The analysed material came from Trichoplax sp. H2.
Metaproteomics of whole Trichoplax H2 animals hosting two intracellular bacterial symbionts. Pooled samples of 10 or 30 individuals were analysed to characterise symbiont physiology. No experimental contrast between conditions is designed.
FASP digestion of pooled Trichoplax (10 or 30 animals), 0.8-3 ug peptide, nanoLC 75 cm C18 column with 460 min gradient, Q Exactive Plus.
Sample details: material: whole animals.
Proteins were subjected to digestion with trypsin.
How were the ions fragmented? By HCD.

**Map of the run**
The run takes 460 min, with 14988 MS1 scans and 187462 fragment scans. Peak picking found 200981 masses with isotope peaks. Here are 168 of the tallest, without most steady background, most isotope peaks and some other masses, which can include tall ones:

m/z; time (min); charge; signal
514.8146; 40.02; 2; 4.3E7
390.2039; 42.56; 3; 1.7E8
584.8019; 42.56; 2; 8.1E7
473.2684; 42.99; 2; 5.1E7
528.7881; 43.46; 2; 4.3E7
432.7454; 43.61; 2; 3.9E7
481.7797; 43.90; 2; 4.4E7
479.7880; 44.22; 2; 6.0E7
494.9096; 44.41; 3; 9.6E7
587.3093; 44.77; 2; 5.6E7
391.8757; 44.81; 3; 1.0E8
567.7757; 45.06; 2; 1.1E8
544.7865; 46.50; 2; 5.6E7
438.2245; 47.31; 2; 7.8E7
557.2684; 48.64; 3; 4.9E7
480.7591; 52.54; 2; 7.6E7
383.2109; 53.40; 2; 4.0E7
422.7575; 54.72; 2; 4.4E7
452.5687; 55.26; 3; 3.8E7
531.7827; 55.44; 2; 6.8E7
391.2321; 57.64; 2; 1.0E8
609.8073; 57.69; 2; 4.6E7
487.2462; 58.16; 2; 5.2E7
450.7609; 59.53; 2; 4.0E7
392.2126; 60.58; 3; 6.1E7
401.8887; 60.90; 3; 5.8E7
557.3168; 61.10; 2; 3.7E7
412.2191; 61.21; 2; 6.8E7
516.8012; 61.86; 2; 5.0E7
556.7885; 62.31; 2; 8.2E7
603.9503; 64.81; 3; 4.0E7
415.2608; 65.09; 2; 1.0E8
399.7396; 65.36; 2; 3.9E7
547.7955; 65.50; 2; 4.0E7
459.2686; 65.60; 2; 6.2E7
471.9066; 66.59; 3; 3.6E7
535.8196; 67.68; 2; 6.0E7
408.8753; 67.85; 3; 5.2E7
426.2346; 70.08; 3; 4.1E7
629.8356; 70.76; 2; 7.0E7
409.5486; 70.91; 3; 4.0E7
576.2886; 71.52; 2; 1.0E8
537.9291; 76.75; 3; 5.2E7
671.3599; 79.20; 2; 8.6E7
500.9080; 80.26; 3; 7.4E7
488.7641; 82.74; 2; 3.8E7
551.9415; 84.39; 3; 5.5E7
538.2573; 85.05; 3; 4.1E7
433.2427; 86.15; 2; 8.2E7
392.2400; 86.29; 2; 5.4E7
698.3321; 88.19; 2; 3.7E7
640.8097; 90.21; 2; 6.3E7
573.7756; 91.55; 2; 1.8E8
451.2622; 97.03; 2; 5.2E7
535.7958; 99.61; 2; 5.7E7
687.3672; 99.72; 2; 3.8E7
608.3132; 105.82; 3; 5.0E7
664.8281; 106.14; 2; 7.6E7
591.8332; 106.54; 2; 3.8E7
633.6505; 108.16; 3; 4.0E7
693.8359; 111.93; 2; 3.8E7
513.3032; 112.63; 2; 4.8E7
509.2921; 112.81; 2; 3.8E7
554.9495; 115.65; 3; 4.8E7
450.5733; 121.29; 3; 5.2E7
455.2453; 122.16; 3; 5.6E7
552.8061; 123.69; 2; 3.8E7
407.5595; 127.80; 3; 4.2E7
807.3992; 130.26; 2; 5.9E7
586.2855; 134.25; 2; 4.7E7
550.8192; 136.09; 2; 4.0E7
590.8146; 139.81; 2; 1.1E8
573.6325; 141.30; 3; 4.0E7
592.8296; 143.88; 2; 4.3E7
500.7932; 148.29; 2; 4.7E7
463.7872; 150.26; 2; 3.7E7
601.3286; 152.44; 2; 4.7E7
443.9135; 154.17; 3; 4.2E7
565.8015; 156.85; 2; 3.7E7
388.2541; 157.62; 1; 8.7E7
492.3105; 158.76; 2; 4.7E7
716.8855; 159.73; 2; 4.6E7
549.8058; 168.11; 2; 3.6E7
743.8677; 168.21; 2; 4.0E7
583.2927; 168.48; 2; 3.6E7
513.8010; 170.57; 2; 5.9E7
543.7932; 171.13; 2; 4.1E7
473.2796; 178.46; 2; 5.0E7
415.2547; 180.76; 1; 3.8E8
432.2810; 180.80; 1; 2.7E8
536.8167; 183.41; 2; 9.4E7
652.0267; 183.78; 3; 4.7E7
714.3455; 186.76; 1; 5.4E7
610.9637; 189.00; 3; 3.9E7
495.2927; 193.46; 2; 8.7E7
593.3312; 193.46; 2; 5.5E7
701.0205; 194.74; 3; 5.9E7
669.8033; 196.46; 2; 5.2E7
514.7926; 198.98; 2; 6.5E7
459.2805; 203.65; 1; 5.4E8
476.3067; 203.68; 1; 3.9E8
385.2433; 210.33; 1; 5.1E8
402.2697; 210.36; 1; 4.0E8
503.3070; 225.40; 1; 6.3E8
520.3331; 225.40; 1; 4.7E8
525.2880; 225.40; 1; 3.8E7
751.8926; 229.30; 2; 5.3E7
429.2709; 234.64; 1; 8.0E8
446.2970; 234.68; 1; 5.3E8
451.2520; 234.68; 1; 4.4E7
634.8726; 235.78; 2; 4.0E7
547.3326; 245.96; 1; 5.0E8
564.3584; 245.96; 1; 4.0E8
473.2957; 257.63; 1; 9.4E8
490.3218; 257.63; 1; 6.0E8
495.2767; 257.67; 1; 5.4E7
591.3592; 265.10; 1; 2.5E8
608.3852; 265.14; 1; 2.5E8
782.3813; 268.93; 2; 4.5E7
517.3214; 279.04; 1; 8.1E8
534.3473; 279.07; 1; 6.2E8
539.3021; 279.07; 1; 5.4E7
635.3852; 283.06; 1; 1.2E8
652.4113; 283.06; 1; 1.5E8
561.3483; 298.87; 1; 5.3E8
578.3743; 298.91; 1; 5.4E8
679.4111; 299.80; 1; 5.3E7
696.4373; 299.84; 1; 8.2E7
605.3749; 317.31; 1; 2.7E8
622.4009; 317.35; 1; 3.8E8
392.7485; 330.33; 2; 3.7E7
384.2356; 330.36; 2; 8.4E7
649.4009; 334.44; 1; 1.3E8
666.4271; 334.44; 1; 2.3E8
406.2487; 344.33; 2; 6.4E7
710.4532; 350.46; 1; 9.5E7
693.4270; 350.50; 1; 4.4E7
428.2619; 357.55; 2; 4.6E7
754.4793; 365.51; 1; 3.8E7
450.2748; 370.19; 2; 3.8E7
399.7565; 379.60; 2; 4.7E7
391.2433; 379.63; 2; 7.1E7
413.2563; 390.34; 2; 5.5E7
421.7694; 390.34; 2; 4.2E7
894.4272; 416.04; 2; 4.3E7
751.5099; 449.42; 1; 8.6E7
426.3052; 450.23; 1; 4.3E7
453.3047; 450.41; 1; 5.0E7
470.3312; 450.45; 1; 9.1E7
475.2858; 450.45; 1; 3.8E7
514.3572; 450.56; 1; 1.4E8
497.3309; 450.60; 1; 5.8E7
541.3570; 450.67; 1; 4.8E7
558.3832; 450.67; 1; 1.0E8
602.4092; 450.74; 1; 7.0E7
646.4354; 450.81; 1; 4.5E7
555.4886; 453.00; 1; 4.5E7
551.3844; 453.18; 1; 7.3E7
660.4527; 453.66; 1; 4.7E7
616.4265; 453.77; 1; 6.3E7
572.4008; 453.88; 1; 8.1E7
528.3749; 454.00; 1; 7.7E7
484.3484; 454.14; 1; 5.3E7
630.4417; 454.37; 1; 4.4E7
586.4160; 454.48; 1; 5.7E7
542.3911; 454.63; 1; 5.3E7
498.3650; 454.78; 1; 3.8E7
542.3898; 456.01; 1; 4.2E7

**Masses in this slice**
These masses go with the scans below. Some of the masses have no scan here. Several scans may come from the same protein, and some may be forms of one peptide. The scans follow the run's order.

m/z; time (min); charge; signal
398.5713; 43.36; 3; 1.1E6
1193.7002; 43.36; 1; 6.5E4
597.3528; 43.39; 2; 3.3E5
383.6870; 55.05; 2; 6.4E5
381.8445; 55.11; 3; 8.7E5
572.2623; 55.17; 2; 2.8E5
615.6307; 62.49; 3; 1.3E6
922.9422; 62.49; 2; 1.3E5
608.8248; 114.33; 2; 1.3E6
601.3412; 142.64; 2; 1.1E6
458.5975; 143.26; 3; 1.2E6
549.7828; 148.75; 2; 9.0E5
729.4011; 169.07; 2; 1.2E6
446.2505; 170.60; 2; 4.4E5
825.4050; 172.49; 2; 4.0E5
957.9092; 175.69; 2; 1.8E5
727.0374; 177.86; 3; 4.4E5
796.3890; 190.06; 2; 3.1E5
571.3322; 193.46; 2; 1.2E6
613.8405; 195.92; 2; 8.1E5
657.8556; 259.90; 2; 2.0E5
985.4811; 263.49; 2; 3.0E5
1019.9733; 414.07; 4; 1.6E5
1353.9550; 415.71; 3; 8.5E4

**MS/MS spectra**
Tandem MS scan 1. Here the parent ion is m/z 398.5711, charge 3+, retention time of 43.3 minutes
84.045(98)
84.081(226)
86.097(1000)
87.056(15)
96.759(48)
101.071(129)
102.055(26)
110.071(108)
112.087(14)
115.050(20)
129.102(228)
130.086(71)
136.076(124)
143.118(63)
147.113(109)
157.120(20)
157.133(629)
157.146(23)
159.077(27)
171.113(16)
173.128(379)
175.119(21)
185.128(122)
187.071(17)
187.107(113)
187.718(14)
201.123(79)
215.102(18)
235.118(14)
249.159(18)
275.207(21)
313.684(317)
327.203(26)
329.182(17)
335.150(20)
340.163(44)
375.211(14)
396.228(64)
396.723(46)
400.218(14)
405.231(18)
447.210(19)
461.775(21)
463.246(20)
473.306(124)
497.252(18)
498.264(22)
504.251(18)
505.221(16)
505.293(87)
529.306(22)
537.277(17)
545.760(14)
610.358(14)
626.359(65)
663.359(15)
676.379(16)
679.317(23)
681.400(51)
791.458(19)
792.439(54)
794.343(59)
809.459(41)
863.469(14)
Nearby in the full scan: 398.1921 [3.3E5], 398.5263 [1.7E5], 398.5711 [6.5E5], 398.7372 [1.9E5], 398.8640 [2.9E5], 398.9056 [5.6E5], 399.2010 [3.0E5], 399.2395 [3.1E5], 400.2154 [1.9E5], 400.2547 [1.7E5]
Labelled peaks:
| m/z | ion |
|---|---|
| 84.045 | imm Q-17 |
| 84.081 | imm K-17 |
| 86.097 | imm L/I |
| 101.071 | imm Q |
| 110.071 | imm H |
| 129.102 | y(1)-18 |
| 130.086 | y(1)-17 |
| 147.113 | y(1) |
| 157.133 | a(2) |
| 173.128 | internal LS-28 |
| 185.128 | b(2) |
| 201.123 | internal LS |
| 235.118 | internal HP |
| 275.207 | y(2) |
| 327.203 | internal PTK |
| 329.182 | internal SIQ |
| 396.228 | y(7)-18^2 |
| 396.723 | y(7)-17^2 |
| 400.218 | internal SIQA |
| 405.231 | y(7)^2 |
| 461.775 | y(8)^2 |
| 473.306 | y(4) |
| 505.293 | y(9)^2 |
| 610.358 | y(5) |
| 681.400 | y(6) |
| 791.458 | y(7)-18 |
| 792.439 | y(7)-17 |
| 809.459 | y(7) |
First choice: ALSIQAHPTKK
Certainty: 0.99

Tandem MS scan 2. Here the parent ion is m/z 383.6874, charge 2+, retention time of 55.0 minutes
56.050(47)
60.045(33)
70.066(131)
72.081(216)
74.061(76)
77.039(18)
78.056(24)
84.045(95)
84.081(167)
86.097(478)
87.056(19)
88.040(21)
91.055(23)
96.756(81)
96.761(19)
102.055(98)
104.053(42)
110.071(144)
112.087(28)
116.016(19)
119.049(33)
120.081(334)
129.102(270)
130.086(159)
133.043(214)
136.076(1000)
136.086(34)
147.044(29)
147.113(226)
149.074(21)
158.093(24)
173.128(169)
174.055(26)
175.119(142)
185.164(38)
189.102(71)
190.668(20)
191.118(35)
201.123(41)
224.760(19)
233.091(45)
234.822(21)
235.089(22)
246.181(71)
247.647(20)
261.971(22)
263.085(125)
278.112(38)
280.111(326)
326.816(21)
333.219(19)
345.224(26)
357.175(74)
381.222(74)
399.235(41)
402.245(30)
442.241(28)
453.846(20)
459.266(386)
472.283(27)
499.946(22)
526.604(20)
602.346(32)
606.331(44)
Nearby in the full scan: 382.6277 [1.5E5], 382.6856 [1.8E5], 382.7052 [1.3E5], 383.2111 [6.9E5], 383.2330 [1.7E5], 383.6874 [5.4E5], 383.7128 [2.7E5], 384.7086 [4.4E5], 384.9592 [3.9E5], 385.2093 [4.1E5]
Labelled peaks:
| m/z | ion |
|---|---|
| 72.081 | imm V |
| 112.087 | imm R-17 |
| 120.081 | imm F |
| 133.043 | a(1) |
| 158.093 | y(1)-17 |
| 175.119 | y(1) |
| 280.111 | a(2) |
| 345.224 | y(3) |
| 402.245 | y(4) |
| 442.241 | y(5)-17 |
| 459.266 | y(5) |
| 606.331 | y(6) |
First choice: C[Carbamidomethyl]FGGVAR
Certainty: 0.99

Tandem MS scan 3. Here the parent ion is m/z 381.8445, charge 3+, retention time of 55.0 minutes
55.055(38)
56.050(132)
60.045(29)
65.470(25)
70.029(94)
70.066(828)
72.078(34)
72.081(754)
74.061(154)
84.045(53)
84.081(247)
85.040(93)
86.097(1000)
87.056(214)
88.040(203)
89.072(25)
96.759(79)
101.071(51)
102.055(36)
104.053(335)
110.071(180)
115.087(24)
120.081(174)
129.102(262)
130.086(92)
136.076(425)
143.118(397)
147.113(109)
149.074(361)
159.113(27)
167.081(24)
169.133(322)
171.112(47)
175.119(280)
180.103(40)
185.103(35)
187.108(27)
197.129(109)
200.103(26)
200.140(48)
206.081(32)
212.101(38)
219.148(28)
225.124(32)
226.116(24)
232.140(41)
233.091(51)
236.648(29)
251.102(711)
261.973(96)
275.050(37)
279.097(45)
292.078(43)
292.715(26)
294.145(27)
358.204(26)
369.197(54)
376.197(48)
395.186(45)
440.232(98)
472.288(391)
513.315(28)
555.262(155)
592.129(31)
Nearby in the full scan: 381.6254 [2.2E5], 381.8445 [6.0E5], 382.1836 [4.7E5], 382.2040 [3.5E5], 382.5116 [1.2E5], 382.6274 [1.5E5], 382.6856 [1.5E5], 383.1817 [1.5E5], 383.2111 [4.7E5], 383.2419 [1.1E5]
Labelled peaks:
| m/z | ion |
|---|---|
| 70.066 | imm P |
| 72.081 | imm V |
| 87.056 | imm N |
| 88.040 | a(1) |
| 110.071 | imm H |
| 136.076 | imm Y |
| 169.133 | internal PV-28 |
| 175.119 | y(1) |
| 185.103 | y(3)^2 |
| 197.129 | internal PV |
| 212.101 | internal NP |
| 232.140 | y(2) |
| 251.102 | a(2) |
| 279.097 | b(2) |
| 369.197 | y(3) |
| 376.197 | y(7)^2 |
| 440.232 | y(4) |
| 555.262 | y(5) |
First choice: DYNPVDAHGR
Certainty: 0.99

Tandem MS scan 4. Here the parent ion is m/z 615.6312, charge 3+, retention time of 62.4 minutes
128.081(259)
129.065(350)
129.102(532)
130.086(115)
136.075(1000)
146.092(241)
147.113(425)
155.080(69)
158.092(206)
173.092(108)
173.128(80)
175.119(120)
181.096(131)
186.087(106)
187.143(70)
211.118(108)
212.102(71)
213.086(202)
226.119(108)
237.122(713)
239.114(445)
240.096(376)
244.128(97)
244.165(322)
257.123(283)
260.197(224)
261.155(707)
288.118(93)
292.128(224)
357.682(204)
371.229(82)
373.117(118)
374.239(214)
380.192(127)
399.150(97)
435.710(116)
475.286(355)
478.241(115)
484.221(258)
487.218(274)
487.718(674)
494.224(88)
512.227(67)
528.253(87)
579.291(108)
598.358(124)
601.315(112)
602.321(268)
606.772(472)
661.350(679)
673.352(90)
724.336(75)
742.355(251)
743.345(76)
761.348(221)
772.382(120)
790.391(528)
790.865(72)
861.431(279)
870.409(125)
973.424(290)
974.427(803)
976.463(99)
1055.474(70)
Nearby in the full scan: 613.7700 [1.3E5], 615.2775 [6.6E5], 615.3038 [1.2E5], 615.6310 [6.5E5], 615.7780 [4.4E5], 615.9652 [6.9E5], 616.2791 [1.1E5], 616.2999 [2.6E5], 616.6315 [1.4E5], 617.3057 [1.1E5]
Labelled peaks:
| m/z | ion |
|---|---|
| 129.102 | y(1)-18 |
| 130.086 | y(1)-17 |
| 136.075 | imm Y |
| 147.113 | y(1) |
| 155.080 | b(2) |
| 244.128 | y(2)-17 |
| 261.155 | y(2) |
| 288.118 | internal GET |
| 374.239 | y(3) |
| 435.710 | b(8)^2 |
| 475.286 | y(4) |
| 478.241 | b(5) |
| 484.221 | b(9)-17^2 |
| 528.253 | b(10)^2 |
| 579.291 | b(6) |
| 661.350 | y(6) |
| 724.336 | b(7)-18 |
| 742.355 | b(7) |
| 772.382 | y(7)-18 |
| 790.391 | y(7) |
| 861.431 | y(8) |
| 870.409 | b(8) |
First choice: GPSHVTYQNAEGETINK
Certainty: 0.99

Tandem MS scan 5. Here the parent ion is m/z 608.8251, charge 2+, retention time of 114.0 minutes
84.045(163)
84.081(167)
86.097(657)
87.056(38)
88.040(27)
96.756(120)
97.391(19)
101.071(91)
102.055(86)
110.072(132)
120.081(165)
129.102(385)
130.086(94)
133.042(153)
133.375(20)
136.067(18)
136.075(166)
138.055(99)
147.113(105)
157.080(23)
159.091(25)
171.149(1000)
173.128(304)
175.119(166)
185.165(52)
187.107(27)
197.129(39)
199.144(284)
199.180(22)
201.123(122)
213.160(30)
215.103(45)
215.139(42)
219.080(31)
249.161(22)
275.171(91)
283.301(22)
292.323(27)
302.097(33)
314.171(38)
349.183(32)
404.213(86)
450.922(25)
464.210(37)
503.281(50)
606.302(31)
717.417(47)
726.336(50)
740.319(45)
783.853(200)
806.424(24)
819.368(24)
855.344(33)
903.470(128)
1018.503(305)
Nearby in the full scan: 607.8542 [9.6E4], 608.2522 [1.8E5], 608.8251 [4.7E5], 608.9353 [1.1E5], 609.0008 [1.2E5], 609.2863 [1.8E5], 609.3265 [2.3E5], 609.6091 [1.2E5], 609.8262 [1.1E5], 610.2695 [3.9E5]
Labelled peaks:
| m/z | ion |
|---|---|
| 84.045 | imm E-18 |
| 84.081 | imm K-17 |
| 86.097 | imm L/I |
| 88.040 | imm D |
| 102.055 | imm E |
| 129.102 | y(1)-18 |
| 130.086 | y(1)-17 |
| 147.113 | y(1) |
| 171.149 | a(2) |
| 185.165 | internal IV-28 |
| 187.107 | internal VD-28 |
| 197.129 | internal TI-18 |
| 199.144 | b(2) |
| 201.123 | y(2)-17 |
| 213.160 | internal IV |
| 215.103 | internal VD |
| 215.139 | internal TI |
| 275.171 | y(3) |
| 302.097 | internal DGE |
| 314.171 | b(3) |
| 404.213 | y(4) |
| 503.281 | y(5) |
| 717.417 | y(7) |
| 903.470 | y(9) |
| 1018.503 | y(10) |
First choice: VVDGETIVEGAK
Certainty: 0.99

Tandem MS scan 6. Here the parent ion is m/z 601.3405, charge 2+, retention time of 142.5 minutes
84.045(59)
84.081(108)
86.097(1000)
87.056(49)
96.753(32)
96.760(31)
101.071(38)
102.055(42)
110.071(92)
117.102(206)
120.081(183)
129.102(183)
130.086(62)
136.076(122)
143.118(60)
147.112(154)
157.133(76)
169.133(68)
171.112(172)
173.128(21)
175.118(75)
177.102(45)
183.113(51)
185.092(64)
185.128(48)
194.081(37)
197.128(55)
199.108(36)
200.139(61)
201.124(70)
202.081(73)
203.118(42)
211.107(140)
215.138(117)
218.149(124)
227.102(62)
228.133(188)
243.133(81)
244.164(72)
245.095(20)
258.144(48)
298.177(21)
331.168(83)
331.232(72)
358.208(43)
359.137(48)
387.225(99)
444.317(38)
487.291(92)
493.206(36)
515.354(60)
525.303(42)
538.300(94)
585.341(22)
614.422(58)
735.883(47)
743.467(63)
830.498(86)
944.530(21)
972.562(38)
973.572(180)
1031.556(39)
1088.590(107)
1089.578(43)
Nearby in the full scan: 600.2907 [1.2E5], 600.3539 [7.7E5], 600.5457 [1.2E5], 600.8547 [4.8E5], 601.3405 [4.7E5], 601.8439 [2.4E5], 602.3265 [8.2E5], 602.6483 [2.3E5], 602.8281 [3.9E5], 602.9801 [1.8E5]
Labelled peaks:
| m/z | ion |
|---|---|
| 84.045 | imm E-18 |
| 84.081 | imm K-17 |
| 86.097 | imm L/I |
| 87.056 | imm N |
| 102.055 | imm E |
| 129.102 | y(1)-18 |
| 130.086 | y(1)-17 |
| 143.118 | a(2) |
| 147.112 | y(1) |
| 171.112 | b(2) |
| 200.139 | y(2)-18 |
| 201.124 | y(2)-17 |
| 218.149 | y(2) |
| 258.144 | b(3) |
| 331.232 | y(3) |
| 444.317 | y(4) |
| 515.354 | y(5) |
| 614.422 | y(6) |
| 743.467 | y(7) |
| 830.498 | y(8) |
| 944.530 | y(9) |
| 1088.590 | y(11) |
First choice: IGSNSEVALLAK
Certainty: 0.99

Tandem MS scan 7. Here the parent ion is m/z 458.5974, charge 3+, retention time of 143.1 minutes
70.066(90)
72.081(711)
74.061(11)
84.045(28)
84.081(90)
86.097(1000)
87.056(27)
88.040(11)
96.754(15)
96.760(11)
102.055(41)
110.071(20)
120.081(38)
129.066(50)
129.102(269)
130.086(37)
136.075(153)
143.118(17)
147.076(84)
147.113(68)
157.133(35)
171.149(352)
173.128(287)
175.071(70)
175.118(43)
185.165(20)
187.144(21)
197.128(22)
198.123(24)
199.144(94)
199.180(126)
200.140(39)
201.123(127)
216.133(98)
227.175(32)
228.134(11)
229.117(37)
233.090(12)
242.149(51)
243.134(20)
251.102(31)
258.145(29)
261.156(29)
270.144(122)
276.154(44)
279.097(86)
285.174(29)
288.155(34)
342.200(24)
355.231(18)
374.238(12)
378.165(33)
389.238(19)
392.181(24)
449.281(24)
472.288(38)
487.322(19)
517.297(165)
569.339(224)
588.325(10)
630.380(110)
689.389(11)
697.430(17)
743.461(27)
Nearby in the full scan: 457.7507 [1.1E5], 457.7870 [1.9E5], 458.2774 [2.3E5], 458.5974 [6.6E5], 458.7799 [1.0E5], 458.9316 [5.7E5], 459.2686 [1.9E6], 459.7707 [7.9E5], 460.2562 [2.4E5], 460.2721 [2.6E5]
Labelled peaks:
| m/z | ion |
|---|---|
| 70.066 | imm P |
| 72.081 | imm V |
| 84.081 | imm K-17 |
| 86.097 | imm L/I |
| 88.040 | imm D |
| 136.075 | imm Y |
| 171.149 | a(2) |
| 173.128 | internal LS-28 |
| 175.118 | y(1) |
| 198.123 | internal SK-18 |
| 199.144 | b(2) |
| 201.123 | internal LS |
| 216.133 | internal SK |
| 228.134 | y(4)-17^2 |
| 229.117 | internal DL |
| 251.102 | internal YD-28 |
| 279.097 | internal YD |
| 285.174 | y(5)^2 |
| 378.165 | internal VYD |
| 392.181 | internal YDL |
| 449.281 | y(8)^2 |
| 472.288 | y(4) |
| 569.339 | y(5) |
| 588.325 | y(10)^2 |
| 697.430 | y(6) |
First choice: VVYDLSKPPLSR
Certainty: 0.99
Probable second peptide in the scan: SSLLQIKE [z=2] - b(2) 175.071, y(2) 276.154, b(3) 288.155, y(3) 389.238, y(4) 517.297, y(5) 630.380, y(6) 743.461

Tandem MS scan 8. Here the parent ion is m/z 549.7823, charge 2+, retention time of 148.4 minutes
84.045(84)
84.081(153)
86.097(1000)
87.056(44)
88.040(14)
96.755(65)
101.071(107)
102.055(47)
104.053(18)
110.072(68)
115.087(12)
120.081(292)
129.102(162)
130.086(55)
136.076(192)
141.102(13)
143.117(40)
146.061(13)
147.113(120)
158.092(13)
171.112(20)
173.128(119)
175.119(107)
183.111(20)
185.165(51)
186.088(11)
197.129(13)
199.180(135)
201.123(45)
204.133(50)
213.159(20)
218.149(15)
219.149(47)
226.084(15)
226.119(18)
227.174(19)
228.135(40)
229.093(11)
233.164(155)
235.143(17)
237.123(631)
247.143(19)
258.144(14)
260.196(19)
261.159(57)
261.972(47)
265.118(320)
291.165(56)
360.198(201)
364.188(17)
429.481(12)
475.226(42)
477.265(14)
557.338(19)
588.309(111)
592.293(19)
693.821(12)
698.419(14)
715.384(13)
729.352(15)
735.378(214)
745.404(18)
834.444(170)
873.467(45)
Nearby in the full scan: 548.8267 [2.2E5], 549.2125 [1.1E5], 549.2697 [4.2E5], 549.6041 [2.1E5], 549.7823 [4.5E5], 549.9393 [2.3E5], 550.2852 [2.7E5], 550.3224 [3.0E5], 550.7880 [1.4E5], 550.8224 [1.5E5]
Labelled peaks:
| m/z | ion |
|---|---|
| 84.045 | imm Q-17 |
| 86.097 | imm L/I |
| 88.040 | imm D |
| 101.071 | imm Q |
| 120.081 | imm F |
| 136.076 | imm Y |
| 158.092 | y(1)-17 |
| 175.119 | y(1) |
| 186.088 | internal GQ |
| 219.149 | internal VF-28 |
| 237.123 | a(2) |
| 247.143 | internal VF |
| 265.118 | b(2) |
| 360.198 | y(3) |
| 364.188 | b(3) |
| 475.226 | y(4) |
| 588.309 | y(5) |
| 735.378 | y(6) |
| 834.444 | y(7) |
First choice: TYVFLDGQR
Certainty: 0.99
Probable second peptide in the scan: IFINNEWHDSVSGK [z=3] - y(1) 147.113, y(2) 204.133, b(2) 261.159, y(3) 291.165, y(5) 477.265, y(6) 592.293, y(7) 729.352

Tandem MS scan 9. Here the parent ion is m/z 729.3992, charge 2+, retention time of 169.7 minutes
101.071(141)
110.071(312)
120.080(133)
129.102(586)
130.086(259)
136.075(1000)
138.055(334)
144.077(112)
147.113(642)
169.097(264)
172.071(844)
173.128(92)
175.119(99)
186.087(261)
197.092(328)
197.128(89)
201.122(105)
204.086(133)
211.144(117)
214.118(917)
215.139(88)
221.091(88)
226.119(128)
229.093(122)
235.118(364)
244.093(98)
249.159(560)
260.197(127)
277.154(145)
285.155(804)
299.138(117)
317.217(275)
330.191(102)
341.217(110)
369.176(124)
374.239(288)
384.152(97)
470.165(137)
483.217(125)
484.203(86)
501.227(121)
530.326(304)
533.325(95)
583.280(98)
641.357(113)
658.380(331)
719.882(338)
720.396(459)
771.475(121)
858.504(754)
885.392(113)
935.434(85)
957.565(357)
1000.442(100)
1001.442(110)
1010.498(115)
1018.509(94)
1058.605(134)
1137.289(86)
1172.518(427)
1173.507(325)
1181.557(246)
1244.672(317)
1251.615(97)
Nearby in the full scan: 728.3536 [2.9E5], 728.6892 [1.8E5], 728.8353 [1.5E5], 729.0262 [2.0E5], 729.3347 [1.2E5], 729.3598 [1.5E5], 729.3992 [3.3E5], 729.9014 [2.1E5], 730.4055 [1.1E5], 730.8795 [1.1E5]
Labelled peaks:
| m/z | ion |
|---|---|
| 101.071 | imm Q |
| 129.102 | y(1)-18 |
| 130.086 | y(1)-17 |
| 147.113 | y(1) |
| 173.128 | internal TV-28 |
| 186.087 | internal NA |
| 197.092 | b(2)-17 |
| 201.122 | internal TV |
| 214.118 | b(2) |
| 260.197 | y(2) |
| 285.155 | b(3) |
| 374.239 | y(3) |
| 483.217 | b(5)-18 |
| 484.203 | b(5)-17 |
| 501.227 | b(5) |
| 530.326 | y(5) |
| 583.280 | b(6)-17 |
| 641.357 | y(6)-17 |
| 658.380 | y(6) |
| 720.396 | prec-18^2 |
| 771.475 | y(7) |
| 858.504 | y(8) |
| 957.565 | y(9) |
| 1058.605 | y(10) |
| 1181.557 | b(12)-17 |
| 1244.672 | y(12) |
First choice: VNADTVSIQGVNIK
Certainty: 0.99

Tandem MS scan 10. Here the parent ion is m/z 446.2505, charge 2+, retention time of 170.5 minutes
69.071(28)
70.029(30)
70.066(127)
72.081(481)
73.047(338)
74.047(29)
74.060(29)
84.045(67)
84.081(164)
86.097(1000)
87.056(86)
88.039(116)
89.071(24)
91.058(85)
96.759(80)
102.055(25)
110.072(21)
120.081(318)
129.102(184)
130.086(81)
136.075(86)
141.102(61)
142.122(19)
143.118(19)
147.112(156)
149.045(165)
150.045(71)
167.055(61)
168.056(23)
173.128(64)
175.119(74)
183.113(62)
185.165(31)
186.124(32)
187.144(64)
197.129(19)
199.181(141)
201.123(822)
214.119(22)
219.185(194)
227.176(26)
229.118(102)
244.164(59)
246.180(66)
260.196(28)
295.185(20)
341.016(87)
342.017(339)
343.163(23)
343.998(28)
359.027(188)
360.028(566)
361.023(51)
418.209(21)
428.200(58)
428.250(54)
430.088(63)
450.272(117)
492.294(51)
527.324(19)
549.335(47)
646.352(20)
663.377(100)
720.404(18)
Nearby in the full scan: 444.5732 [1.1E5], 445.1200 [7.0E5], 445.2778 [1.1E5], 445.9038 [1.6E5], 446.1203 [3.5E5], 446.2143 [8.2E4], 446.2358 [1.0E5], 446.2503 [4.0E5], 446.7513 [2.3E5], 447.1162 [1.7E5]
Labelled peaks:
| m/z | ion |
|---|---|
| 72.081 | imm V |
| 84.081 | imm K-17 |
| 86.097 | imm L/I |
| 87.056 | imm N |
| 88.039 | a(1) |
| 120.081 | imm F |
| 129.102 | y(1)-18 |
| 130.086 | y(1)-17 |
| 147.112 | y(1) |
| 186.124 | internal NV-28 |
| 201.123 | a(2) |
| 214.119 | internal NV |
| 229.118 | b(2) |
| 246.180 | y(2) |
| 343.163 | b(3) |
| 418.209 | internal NVGF |
| 450.272 | y(4) |
| 549.335 | y(5) |
| 646.352 | y(6)-17 |
| 663.377 | y(6) |
First choice: DLNVGFVK
Certainty: 0.98

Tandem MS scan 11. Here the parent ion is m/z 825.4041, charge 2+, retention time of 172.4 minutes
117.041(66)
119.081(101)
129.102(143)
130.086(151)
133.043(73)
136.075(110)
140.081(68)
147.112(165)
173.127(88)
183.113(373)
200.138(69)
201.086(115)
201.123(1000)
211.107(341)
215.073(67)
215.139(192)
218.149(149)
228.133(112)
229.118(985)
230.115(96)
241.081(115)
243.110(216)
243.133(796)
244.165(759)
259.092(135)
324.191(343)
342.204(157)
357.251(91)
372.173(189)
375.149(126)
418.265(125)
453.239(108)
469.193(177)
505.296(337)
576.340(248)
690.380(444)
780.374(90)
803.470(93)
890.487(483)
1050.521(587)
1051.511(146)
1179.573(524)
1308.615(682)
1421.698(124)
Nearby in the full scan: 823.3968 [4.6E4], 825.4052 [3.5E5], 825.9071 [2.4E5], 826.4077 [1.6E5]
Labelled peaks:
| m/z | ion |
|---|---|
| 129.102 | y(1)-18 |
| 130.086 | y(1)-17 |
| 133.043 | imm C(cam) |
| 147.112 | y(1) |
| 200.138 | y(2)-18 |
| 201.123 | a(2) |
| 211.107 | b(2)-18 |
| 215.139 | internal LE-28 |
| 218.149 | y(2) |
| 228.133 | internal LN |
| 229.118 | b(2) |
| 241.081 | internal EE-18 |
| 243.133 | internal LE |
| 259.092 | internal EE |
| 324.191 | b(3)-18 |
| 342.204 | b(3) |
| 418.265 | y(4) |
| 453.239 | b(4)-18 |
| 505.296 | y(5) |
| 576.340 | y(6) |
| 690.380 | y(7) |
| 803.470 | y(8) |
| 890.487 | y(9) |
| 1050.521 | y(10) |
| 1179.573 | y(11) |
| 1308.615 | y(12) |
| 1421.698 | y(13) |
First choice: EVLEEC[Carbamidomethyl]SLNASSLAK
Certainty: 0.99

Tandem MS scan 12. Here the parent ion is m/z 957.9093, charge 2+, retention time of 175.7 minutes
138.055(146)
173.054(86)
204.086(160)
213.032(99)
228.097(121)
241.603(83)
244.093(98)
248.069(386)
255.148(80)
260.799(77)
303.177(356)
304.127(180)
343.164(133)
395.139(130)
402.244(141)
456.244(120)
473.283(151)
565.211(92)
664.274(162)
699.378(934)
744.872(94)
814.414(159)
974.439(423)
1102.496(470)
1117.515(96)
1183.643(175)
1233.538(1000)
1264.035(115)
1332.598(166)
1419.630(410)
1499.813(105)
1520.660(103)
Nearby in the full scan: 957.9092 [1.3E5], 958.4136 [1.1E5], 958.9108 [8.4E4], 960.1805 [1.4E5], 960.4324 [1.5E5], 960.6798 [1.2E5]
Labelled peaks:
| m/z | ion |
|---|---|
| 248.069 | b(2) |
| 303.177 | y(2) |
| 395.139 | b(3) |
| 402.244 | y(3) |
| 473.283 | y(4) |
| 565.211 | b(5)-18 |
| 664.274 | b(6)-18 |
| 699.378 | y(6) |
| 814.414 | y(7) |
| 974.439 | y(8) |
| 1102.496 | y(9) |
| 1233.538 | y(10) |
| 1332.598 | y(11) |
| 1419.630 | y(12) |
| 1520.660 | y(13) |
First choice: SC[Carbamidomethyl]FTSVMQC[Carbamidomethyl]DPEAVQR
Certainty: 0.99

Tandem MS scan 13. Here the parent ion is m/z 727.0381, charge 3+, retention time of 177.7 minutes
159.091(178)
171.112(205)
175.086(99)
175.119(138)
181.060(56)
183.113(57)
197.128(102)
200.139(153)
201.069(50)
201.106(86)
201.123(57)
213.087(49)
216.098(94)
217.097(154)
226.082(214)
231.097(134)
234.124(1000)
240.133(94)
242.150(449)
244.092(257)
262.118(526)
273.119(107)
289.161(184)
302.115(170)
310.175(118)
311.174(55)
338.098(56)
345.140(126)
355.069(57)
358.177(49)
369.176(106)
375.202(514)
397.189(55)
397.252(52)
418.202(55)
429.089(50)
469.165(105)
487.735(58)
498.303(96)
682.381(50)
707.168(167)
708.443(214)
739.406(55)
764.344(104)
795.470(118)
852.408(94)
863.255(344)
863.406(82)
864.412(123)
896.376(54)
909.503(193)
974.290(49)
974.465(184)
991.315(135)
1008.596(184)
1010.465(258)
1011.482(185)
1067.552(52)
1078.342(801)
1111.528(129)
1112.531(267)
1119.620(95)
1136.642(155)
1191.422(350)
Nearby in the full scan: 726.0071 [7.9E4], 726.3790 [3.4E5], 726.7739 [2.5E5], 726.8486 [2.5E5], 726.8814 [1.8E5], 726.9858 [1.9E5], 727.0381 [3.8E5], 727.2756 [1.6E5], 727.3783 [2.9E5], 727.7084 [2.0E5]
Labelled peaks:
| m/z | ion |
|---|---|
| 216.098 | a(2) |
| 226.082 | b(2)-18 |
| 244.092 | b(2) |
| 345.140 | a(3) |
| 397.252 | y(3) |
| 469.165 | b(4)-18 |
| 498.303 | y(4) |
| 682.381 | y(12)^2 |
| 708.443 | y(6) |
| 795.470 | y(7) |
| 909.503 | y(8) |
| 1008.596 | y(9) |
| 1119.620 | y(10)-17 |
| 1136.642 | y(10) |
First choice: ENENVTENIQVNSPITHLK
Certainty: 0.99
Probable second peptide in the scan: GLAVTFVSSQEDAK [z=2] - b(2) 171.112, b(3) 242.150, y(7) 764.344, y(8) 863.406, y(10) 1111.528

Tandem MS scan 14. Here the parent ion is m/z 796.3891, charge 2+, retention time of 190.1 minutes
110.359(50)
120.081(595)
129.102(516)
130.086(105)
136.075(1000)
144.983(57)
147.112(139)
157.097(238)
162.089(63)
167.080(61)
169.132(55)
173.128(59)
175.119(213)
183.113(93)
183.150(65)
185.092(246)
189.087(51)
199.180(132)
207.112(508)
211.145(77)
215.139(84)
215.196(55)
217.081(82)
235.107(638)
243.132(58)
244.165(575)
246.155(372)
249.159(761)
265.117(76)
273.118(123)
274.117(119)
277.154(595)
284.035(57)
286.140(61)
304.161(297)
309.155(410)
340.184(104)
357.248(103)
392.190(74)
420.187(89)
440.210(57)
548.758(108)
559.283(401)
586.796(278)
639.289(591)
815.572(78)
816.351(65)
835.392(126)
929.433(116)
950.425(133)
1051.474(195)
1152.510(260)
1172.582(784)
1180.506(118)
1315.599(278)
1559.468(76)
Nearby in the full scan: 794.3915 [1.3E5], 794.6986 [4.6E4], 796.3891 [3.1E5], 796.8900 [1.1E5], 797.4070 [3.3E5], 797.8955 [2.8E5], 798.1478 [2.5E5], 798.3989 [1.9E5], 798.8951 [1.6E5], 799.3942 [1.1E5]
Labelled peaks:
| m/z | ion |
|---|---|
| 120.081 | imm F |
| 129.102 | y(1)-18 |
| 130.086 | y(1)-17 |
| 147.112 | y(1) |
| 207.112 | a(2) |
| 235.107 | b(2) |
| 244.165 | y(2) |
| 273.118 | internal SGQ |
| 274.117 | b(3)-18 |
| 340.184 | internal PLE |
| 357.248 | y(3) |
| 392.190 | a(4) |
| 420.187 | b(4) |
| 586.796 | y(10)^2 |
| 1172.582 | y(10) |
First choice: FSGQPLESEEMLPK
Certainty: 0.80

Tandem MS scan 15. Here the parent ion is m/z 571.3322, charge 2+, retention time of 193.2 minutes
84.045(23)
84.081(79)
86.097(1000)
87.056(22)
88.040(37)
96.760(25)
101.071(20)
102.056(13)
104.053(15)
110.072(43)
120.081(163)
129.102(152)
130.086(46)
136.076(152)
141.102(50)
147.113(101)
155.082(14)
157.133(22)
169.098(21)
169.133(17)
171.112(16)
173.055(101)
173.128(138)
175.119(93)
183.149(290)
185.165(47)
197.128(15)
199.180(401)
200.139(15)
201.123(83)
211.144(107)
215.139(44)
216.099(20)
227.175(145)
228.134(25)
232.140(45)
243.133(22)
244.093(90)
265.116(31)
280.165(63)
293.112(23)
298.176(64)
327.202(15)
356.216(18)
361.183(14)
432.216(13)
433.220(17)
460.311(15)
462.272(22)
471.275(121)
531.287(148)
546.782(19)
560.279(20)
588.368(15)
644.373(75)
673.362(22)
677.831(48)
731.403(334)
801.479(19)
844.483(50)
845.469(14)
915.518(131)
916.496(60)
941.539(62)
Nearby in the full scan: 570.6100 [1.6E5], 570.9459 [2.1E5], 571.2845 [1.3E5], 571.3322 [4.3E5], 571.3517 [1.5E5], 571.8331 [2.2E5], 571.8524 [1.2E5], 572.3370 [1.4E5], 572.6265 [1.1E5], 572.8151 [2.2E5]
Labelled peaks:
| m/z | ion |
|---|---|
| 84.045 | imm E-18 |
| 86.097 | imm L/I |
| 102.056 | imm E |
| 171.112 | internal IG |
| 173.128 | a(2) |
| 175.119 | y(1) |
| 183.149 | internal PI-28 |
| 201.123 | b(2) |
| 211.144 | internal PI |
| 215.139 | internal IE-28 |
| 232.140 | y(2) |
| 243.133 | internal IE |
| 280.165 | b(3)-18 |
| 298.176 | b(3) |
| 361.183 | y(3) |
| 462.272 | y(9)-18^2 |
| 471.275 | y(9)^2 |
| 531.287 | y(5) |
| 644.373 | y(6) |
| 731.403 | y(7) |
| 844.483 | y(8) |
| 941.539 | y(9) |
First choice: LSPISIGIEGR
Certainty: 0.99

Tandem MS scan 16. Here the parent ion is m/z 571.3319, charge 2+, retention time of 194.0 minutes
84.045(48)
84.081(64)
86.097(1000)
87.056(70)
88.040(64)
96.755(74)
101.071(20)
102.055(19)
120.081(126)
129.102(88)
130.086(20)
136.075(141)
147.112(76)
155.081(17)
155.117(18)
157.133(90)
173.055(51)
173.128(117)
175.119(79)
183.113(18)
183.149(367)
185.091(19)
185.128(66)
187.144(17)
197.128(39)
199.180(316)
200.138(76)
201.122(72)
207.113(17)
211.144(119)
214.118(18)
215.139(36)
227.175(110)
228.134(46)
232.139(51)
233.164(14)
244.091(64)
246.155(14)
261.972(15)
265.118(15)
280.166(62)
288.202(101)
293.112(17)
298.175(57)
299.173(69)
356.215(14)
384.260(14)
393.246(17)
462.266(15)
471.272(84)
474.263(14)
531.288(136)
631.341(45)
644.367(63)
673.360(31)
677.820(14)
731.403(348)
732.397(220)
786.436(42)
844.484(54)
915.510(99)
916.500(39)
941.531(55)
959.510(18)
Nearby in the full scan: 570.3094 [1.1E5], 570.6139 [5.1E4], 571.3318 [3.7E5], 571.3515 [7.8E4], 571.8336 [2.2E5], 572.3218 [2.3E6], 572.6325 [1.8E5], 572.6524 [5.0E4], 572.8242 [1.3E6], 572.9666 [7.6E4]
Same precursor as scan 15. The peaks in common include that scan's y(1), y(2), y(5), y(6), y(7), y(8), y(9) and y(9)^2.
Labelled peaks:
| m/z | ion |
|---|---|
| 84.045 | imm E-18 |
| 86.097 | imm L/I |
| 102.055 | imm E |
| 173.128 | a(2) |
| 175.119 | y(1) |
| 183.113 | b(2)-18 |
| 183.149 | internal PI-28 |
| 185.091 | internal SP |
| 201.122 | b(2) |
| 211.144 | internal PI |
| 232.139 | y(2) |
| 280.166 | b(3)-18 |
| 298.175 | b(3) |
| 393.246 | b(4)-18 |
| 462.266 | y(9)-18^2 |
| 471.272 | y(9)^2 |
| 474.263 | y(4) |
| 531.288 | y(5) |
| 644.367 | y(6) |
| 731.403 | y(7) |
| 844.484 | y(8) |
| 941.531 | y(9) |
First choice: LSPISIGIEGR
Certainty: 0.99

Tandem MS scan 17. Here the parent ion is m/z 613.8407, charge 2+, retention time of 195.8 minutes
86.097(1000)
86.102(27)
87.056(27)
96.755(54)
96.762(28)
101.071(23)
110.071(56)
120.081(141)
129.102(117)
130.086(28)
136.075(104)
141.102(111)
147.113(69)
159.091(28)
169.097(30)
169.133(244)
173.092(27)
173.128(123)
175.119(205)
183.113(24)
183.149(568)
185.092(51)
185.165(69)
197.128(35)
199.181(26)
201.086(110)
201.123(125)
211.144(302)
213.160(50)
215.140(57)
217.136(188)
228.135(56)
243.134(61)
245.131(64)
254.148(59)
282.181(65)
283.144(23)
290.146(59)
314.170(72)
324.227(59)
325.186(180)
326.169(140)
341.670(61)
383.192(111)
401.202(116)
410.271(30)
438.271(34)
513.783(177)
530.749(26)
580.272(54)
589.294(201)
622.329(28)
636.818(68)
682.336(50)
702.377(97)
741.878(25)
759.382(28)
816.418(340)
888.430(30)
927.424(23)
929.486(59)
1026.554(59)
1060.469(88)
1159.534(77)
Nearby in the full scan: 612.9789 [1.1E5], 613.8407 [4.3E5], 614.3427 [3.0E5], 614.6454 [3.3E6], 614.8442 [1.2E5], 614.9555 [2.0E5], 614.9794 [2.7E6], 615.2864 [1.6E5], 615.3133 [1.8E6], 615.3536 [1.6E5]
Labelled peaks:
| m/z | ion |
|---|---|
| 86.097 | imm L/I |
| 87.056 | imm N |
| 173.128 | a(2) |
| 175.119 | y(1) |
| 183.113 | b(2)-18 |
| 201.123 | b(2) |
| 290.146 | y(2) |
| 325.186 | internal PIN |
| 438.271 | internal PINI |
| 513.783 | y(9)^2 |
| 589.294 | y(5) |
| 702.377 | y(6) |
| 816.418 | y(7) |
| 1026.554 | y(9) |
First choice: LSPINIGIEDR
Certainty: 0.99

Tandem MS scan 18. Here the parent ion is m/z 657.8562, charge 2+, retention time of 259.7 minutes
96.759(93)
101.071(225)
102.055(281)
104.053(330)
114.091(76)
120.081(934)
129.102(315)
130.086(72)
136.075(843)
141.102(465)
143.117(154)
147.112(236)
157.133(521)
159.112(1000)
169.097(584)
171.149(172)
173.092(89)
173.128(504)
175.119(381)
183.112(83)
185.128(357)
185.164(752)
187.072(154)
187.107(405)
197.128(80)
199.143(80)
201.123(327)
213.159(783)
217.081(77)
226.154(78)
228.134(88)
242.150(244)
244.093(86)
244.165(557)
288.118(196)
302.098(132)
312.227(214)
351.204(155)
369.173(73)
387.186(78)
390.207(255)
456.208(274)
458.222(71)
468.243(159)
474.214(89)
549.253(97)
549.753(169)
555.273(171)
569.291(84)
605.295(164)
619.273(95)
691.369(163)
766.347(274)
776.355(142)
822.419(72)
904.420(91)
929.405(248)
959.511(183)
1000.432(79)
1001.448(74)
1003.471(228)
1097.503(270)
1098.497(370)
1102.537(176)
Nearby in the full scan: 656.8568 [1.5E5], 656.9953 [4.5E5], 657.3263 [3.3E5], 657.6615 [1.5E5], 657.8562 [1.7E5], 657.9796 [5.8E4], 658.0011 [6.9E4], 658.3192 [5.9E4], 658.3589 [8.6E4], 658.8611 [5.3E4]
Labelled peaks:
| m/z | ion |
|---|---|
| 101.071 | imm Q |
| 120.081 | imm F |
| 129.102 | y(1)-18 |
| 130.086 | y(1)-17 |
| 136.075 | imm Y |
| 147.112 | y(1) |
| 185.164 | a(2) |
| 187.107 | y(2)-17 |
| 213.159 | b(2) |
| 312.227 | b(3) |
| 351.204 | y(3) |
| 776.355 | y(6) |
| 904.420 | y(7) |
| 1003.471 | y(8) |
| 1102.537 | y(9) |
First choice: VLVVQDFYFGK
Certainty: 0.99
Probable second peptide in the scan: SVTDAVVTVPAYFNDSQR [z=3] - y(1) 175.119, y(3) 390.207, b(5) 474.214, y(5) 619.273, y(6) 766.347, y(7) 929.405, y(9) 1097.503

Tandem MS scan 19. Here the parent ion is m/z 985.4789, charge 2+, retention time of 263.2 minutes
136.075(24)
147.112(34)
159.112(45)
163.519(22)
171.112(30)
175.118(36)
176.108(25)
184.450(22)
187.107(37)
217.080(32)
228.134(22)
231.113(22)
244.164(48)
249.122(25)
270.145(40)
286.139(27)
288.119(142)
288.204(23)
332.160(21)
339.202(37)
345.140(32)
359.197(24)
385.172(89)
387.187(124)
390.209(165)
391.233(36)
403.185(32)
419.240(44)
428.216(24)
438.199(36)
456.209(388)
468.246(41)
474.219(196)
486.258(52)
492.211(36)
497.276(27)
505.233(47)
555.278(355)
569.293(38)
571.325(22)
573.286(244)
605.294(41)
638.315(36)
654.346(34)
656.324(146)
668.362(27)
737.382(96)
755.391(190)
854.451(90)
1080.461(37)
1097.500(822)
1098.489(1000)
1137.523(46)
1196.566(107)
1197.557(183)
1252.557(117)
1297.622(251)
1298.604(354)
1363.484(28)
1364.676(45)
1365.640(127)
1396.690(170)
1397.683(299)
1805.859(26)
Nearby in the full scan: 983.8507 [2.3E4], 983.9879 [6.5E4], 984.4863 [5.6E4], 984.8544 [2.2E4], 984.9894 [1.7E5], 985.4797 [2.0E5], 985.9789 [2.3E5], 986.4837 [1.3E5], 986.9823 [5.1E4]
Labelled peaks: -
First choice: no confident match

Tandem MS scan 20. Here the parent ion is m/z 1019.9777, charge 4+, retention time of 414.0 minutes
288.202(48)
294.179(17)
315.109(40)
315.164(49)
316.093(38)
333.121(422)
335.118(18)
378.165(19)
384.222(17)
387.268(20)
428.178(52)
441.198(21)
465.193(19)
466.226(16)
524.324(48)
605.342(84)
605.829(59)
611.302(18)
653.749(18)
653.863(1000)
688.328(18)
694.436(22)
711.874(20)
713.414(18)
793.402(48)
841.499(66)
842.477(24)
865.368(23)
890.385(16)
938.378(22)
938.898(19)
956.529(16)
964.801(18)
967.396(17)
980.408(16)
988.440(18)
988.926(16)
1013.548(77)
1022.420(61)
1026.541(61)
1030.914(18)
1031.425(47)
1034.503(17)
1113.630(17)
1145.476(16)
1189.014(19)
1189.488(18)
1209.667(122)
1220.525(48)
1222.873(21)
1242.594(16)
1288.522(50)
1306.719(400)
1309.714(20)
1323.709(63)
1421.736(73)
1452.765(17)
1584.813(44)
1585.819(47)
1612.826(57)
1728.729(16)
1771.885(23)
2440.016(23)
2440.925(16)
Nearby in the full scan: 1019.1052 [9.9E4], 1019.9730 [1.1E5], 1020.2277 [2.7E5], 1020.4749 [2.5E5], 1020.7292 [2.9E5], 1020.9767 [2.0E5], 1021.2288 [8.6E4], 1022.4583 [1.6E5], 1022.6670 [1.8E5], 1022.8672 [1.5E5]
Labelled peaks:
| m/z | ion |
|---|---|
| 288.202 | y(2) |
| 294.179 | internal PPV |
| 315.109 | b(3)-18 |
| 333.121 | b(3) |
| 378.165 | internal VYD |
| 387.268 | y(3) |
| 428.178 | internal PSEN |
| 441.198 | internal PVDE |
| 465.193 | internal SVYD |
| 466.226 | internal PPVGD |
| 524.324 | y(4) |
| 605.342 | y(11)^2 |
| 653.863 | y(12)^2 |
| 688.328 | internal PSENLF |
| 694.436 | y(6) |
| 841.499 | y(7) |
| 956.529 | y(8) |
| 1013.548 | y(9) |
| 1030.914 | b(18)^2 |
| 1145.476 | b(20)-17^2 |
| 1209.667 | y(11) |
| 1306.719 | y(12) |
| 1421.736 | y(13) |
| 1584.813 | y(14) |
| 1585.819 | y(14) isotope |
First choice: C[Carbamidomethyl]ATPSENLFSC[Carbamidomethyl]HTDPVDEFVSVYDPPVGDFAVHVIR
Certainty: 0.90

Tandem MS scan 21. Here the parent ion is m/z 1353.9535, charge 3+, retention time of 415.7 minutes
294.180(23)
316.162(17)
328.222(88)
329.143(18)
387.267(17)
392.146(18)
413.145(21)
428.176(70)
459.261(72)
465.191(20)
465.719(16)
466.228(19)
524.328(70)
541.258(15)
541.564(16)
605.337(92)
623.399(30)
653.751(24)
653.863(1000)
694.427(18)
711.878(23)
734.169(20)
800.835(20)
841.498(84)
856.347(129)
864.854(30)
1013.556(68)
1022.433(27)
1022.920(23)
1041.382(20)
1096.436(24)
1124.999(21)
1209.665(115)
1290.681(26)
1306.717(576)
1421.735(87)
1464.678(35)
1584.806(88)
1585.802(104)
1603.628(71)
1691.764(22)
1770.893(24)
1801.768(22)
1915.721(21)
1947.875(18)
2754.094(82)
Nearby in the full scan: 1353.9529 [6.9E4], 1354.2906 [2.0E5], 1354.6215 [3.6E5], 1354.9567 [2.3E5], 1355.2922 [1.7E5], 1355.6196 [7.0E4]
Labelled peaks:
| m/z | ion |
|---|---|
| 294.180 | internal PPV |
| 387.267 | y(3) |
| 413.145 | b(4) |
| 428.176 | internal PSEN |
| 465.191 | internal SVYD |
| 466.228 | internal PPVGD |
| 524.328 | y(4) |
| 541.258 | internal PSENL |
| 605.337 | y(11)^2 |
| 623.399 | y(5) |
| 653.863 | y(12)^2 |
| 694.427 | y(6) |
| 841.498 | y(7) |
| 856.347 | b(8) |
| 1013.556 | y(9) |
| 1209.665 | y(11) |
| 1306.717 | y(12) |
| 1421.735 | y(13) |
| 1584.806 | y(14) |
| 1585.802 | y(14) isotope |
| 1603.628 | b(14) |
| 1770.893 | y(16) |
| 2754.094 | b(24) |
First choice: C[Pyro-carbamidomethyl]ATPSENLFSC[Carbamidomethyl]HTDPVDEFVSVYDPPVGDFAVHVIR
Certainty: 0.35

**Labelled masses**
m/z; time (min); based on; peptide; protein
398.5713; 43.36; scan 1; ALSIQAHPTKK; mannose-6-phosphate isomerase (B3S7P3)
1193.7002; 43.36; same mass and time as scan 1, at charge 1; ALSIQAHPTKK; mannose-6-phosphate isomerase (B3S7P3)
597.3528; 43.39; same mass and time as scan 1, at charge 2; ALSIQAHPTKK; mannose-6-phosphate isomerase (B3S7P3)
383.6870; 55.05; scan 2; C[Carbamidomethyl]FGGVAR; 5'-nucleotidase (B3S9M9)
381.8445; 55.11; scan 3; DYNPVDAHGR; 5'-nucleotidase (B3S9M9)
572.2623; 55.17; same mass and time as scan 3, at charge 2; DYNPVDAHGR; 5'-nucleotidase (B3S9M9)
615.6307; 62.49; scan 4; GPSHVTYQNAEGETINK; mannose-6-phosphate isomerase (B3S7P3)
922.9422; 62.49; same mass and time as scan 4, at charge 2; GPSHVTYQNAEGETINK; mannose-6-phosphate isomerase (B3S7P3)
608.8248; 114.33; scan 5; VVDGETIVEGAK; Oxidized purine nucleoside triphosphate hydrolase (B3RN39)
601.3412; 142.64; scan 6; IGSNSEVALLAK; mannose-6-phosphate isomerase (B3S7P3)
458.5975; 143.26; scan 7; VVYDLSKPPLSR; 5'-nucleotidase (B3S9M9)
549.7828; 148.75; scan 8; TYVFLDGQR; 5'-nucleotidase (B3S9M9)
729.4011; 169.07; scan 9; VNADTVSIQGVNIK; Intraflagellar transport protein 25 homolog (B3S0Y4)
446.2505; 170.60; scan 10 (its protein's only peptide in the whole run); DLNVGFVK; choline-phosphate cytidylyltransferase (B3RI62) (rests on one peptide)
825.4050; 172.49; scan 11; EVLEEC[Carbamidomethyl]SLNASSLAK; Oxidized purine nucleoside triphosphate hydrolase (B3RN39)
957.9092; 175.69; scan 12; SC[Carbamidomethyl]FTSVMQC[Carbamidomethyl]DPEAVQR; mannose-6-phosphate isomerase (B3S7P3)
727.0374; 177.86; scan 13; ENENVTENIQVNSPITHLK; Intraflagellar transport protein 25 homolog (B3S0Y4)
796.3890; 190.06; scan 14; FSGQPLESEEMLPK (uncertain); Oxidized purine nucleoside triphosphate hydrolase (B3RN39), if the peptide is right
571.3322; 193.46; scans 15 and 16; LSPISIGIEGR; 5'-nucleotidase (B3S9M9)
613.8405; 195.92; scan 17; LSPINIGIEDR; a variant or close relative of 5'-nucleotidase (B3S9M9)
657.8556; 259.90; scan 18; VLVVQDFYFGK; 5'-nucleotidase (B3S9M9)
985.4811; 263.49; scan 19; unlabelled; -
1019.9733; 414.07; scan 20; C[Carbamidomethyl]ATPSENLFSC[Carbamidomethyl]HTDPVDEFVSVYDPPVGDFAVHVIR; mannose-6-phosphate isomerase (B3S7P3)
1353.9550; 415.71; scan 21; C[Pyro-carbamidomethyl]ATPSENLFSC[Carbamidomethyl]HTDPVDEFVSVYDPPVGDFAVHVIR (only a guess); mannose-6-phosphate isomerase (B3S7P3), if the peptide is right

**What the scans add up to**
- Scans 1, 4, 6, 12 and 20: 5 peptides of mannose-6-phosphate isomerase (TRIADDRAFT_30639, B3S7P3, Trichoplax adhaerens). These scans cover residues 26-37, 62-78, 116-126, 213-228 and 333-368 of its 440 residues. Scan 21 may belong here too.
- Scans 2, 3, 7, 8, 15, 16, 17 and 18: 7 peptides of 5'-nucleotidase (TRIADDRAFT_31844, B3S9M9, Trichoplax adhaerens) or of its close relatives.
- Scans 5 and 11: 2 peptides of Oxidized purine nucleoside triphosphate hydrolase (TRIADDRAFT_21035, B3RN39, Trichoplax adhaerens). These scans cover residues 19-30 and 32-46 of its 143 residues. Scan 14 may belong here too.
- Scans 9 and 13: 2 peptides of Intraflagellar transport protein 25 homolog (TRIADDRAFT_58129, B3S0Y4, Trichoplax adhaerens). These scans cover residues 55-68 and 95-113 of its 137 residues.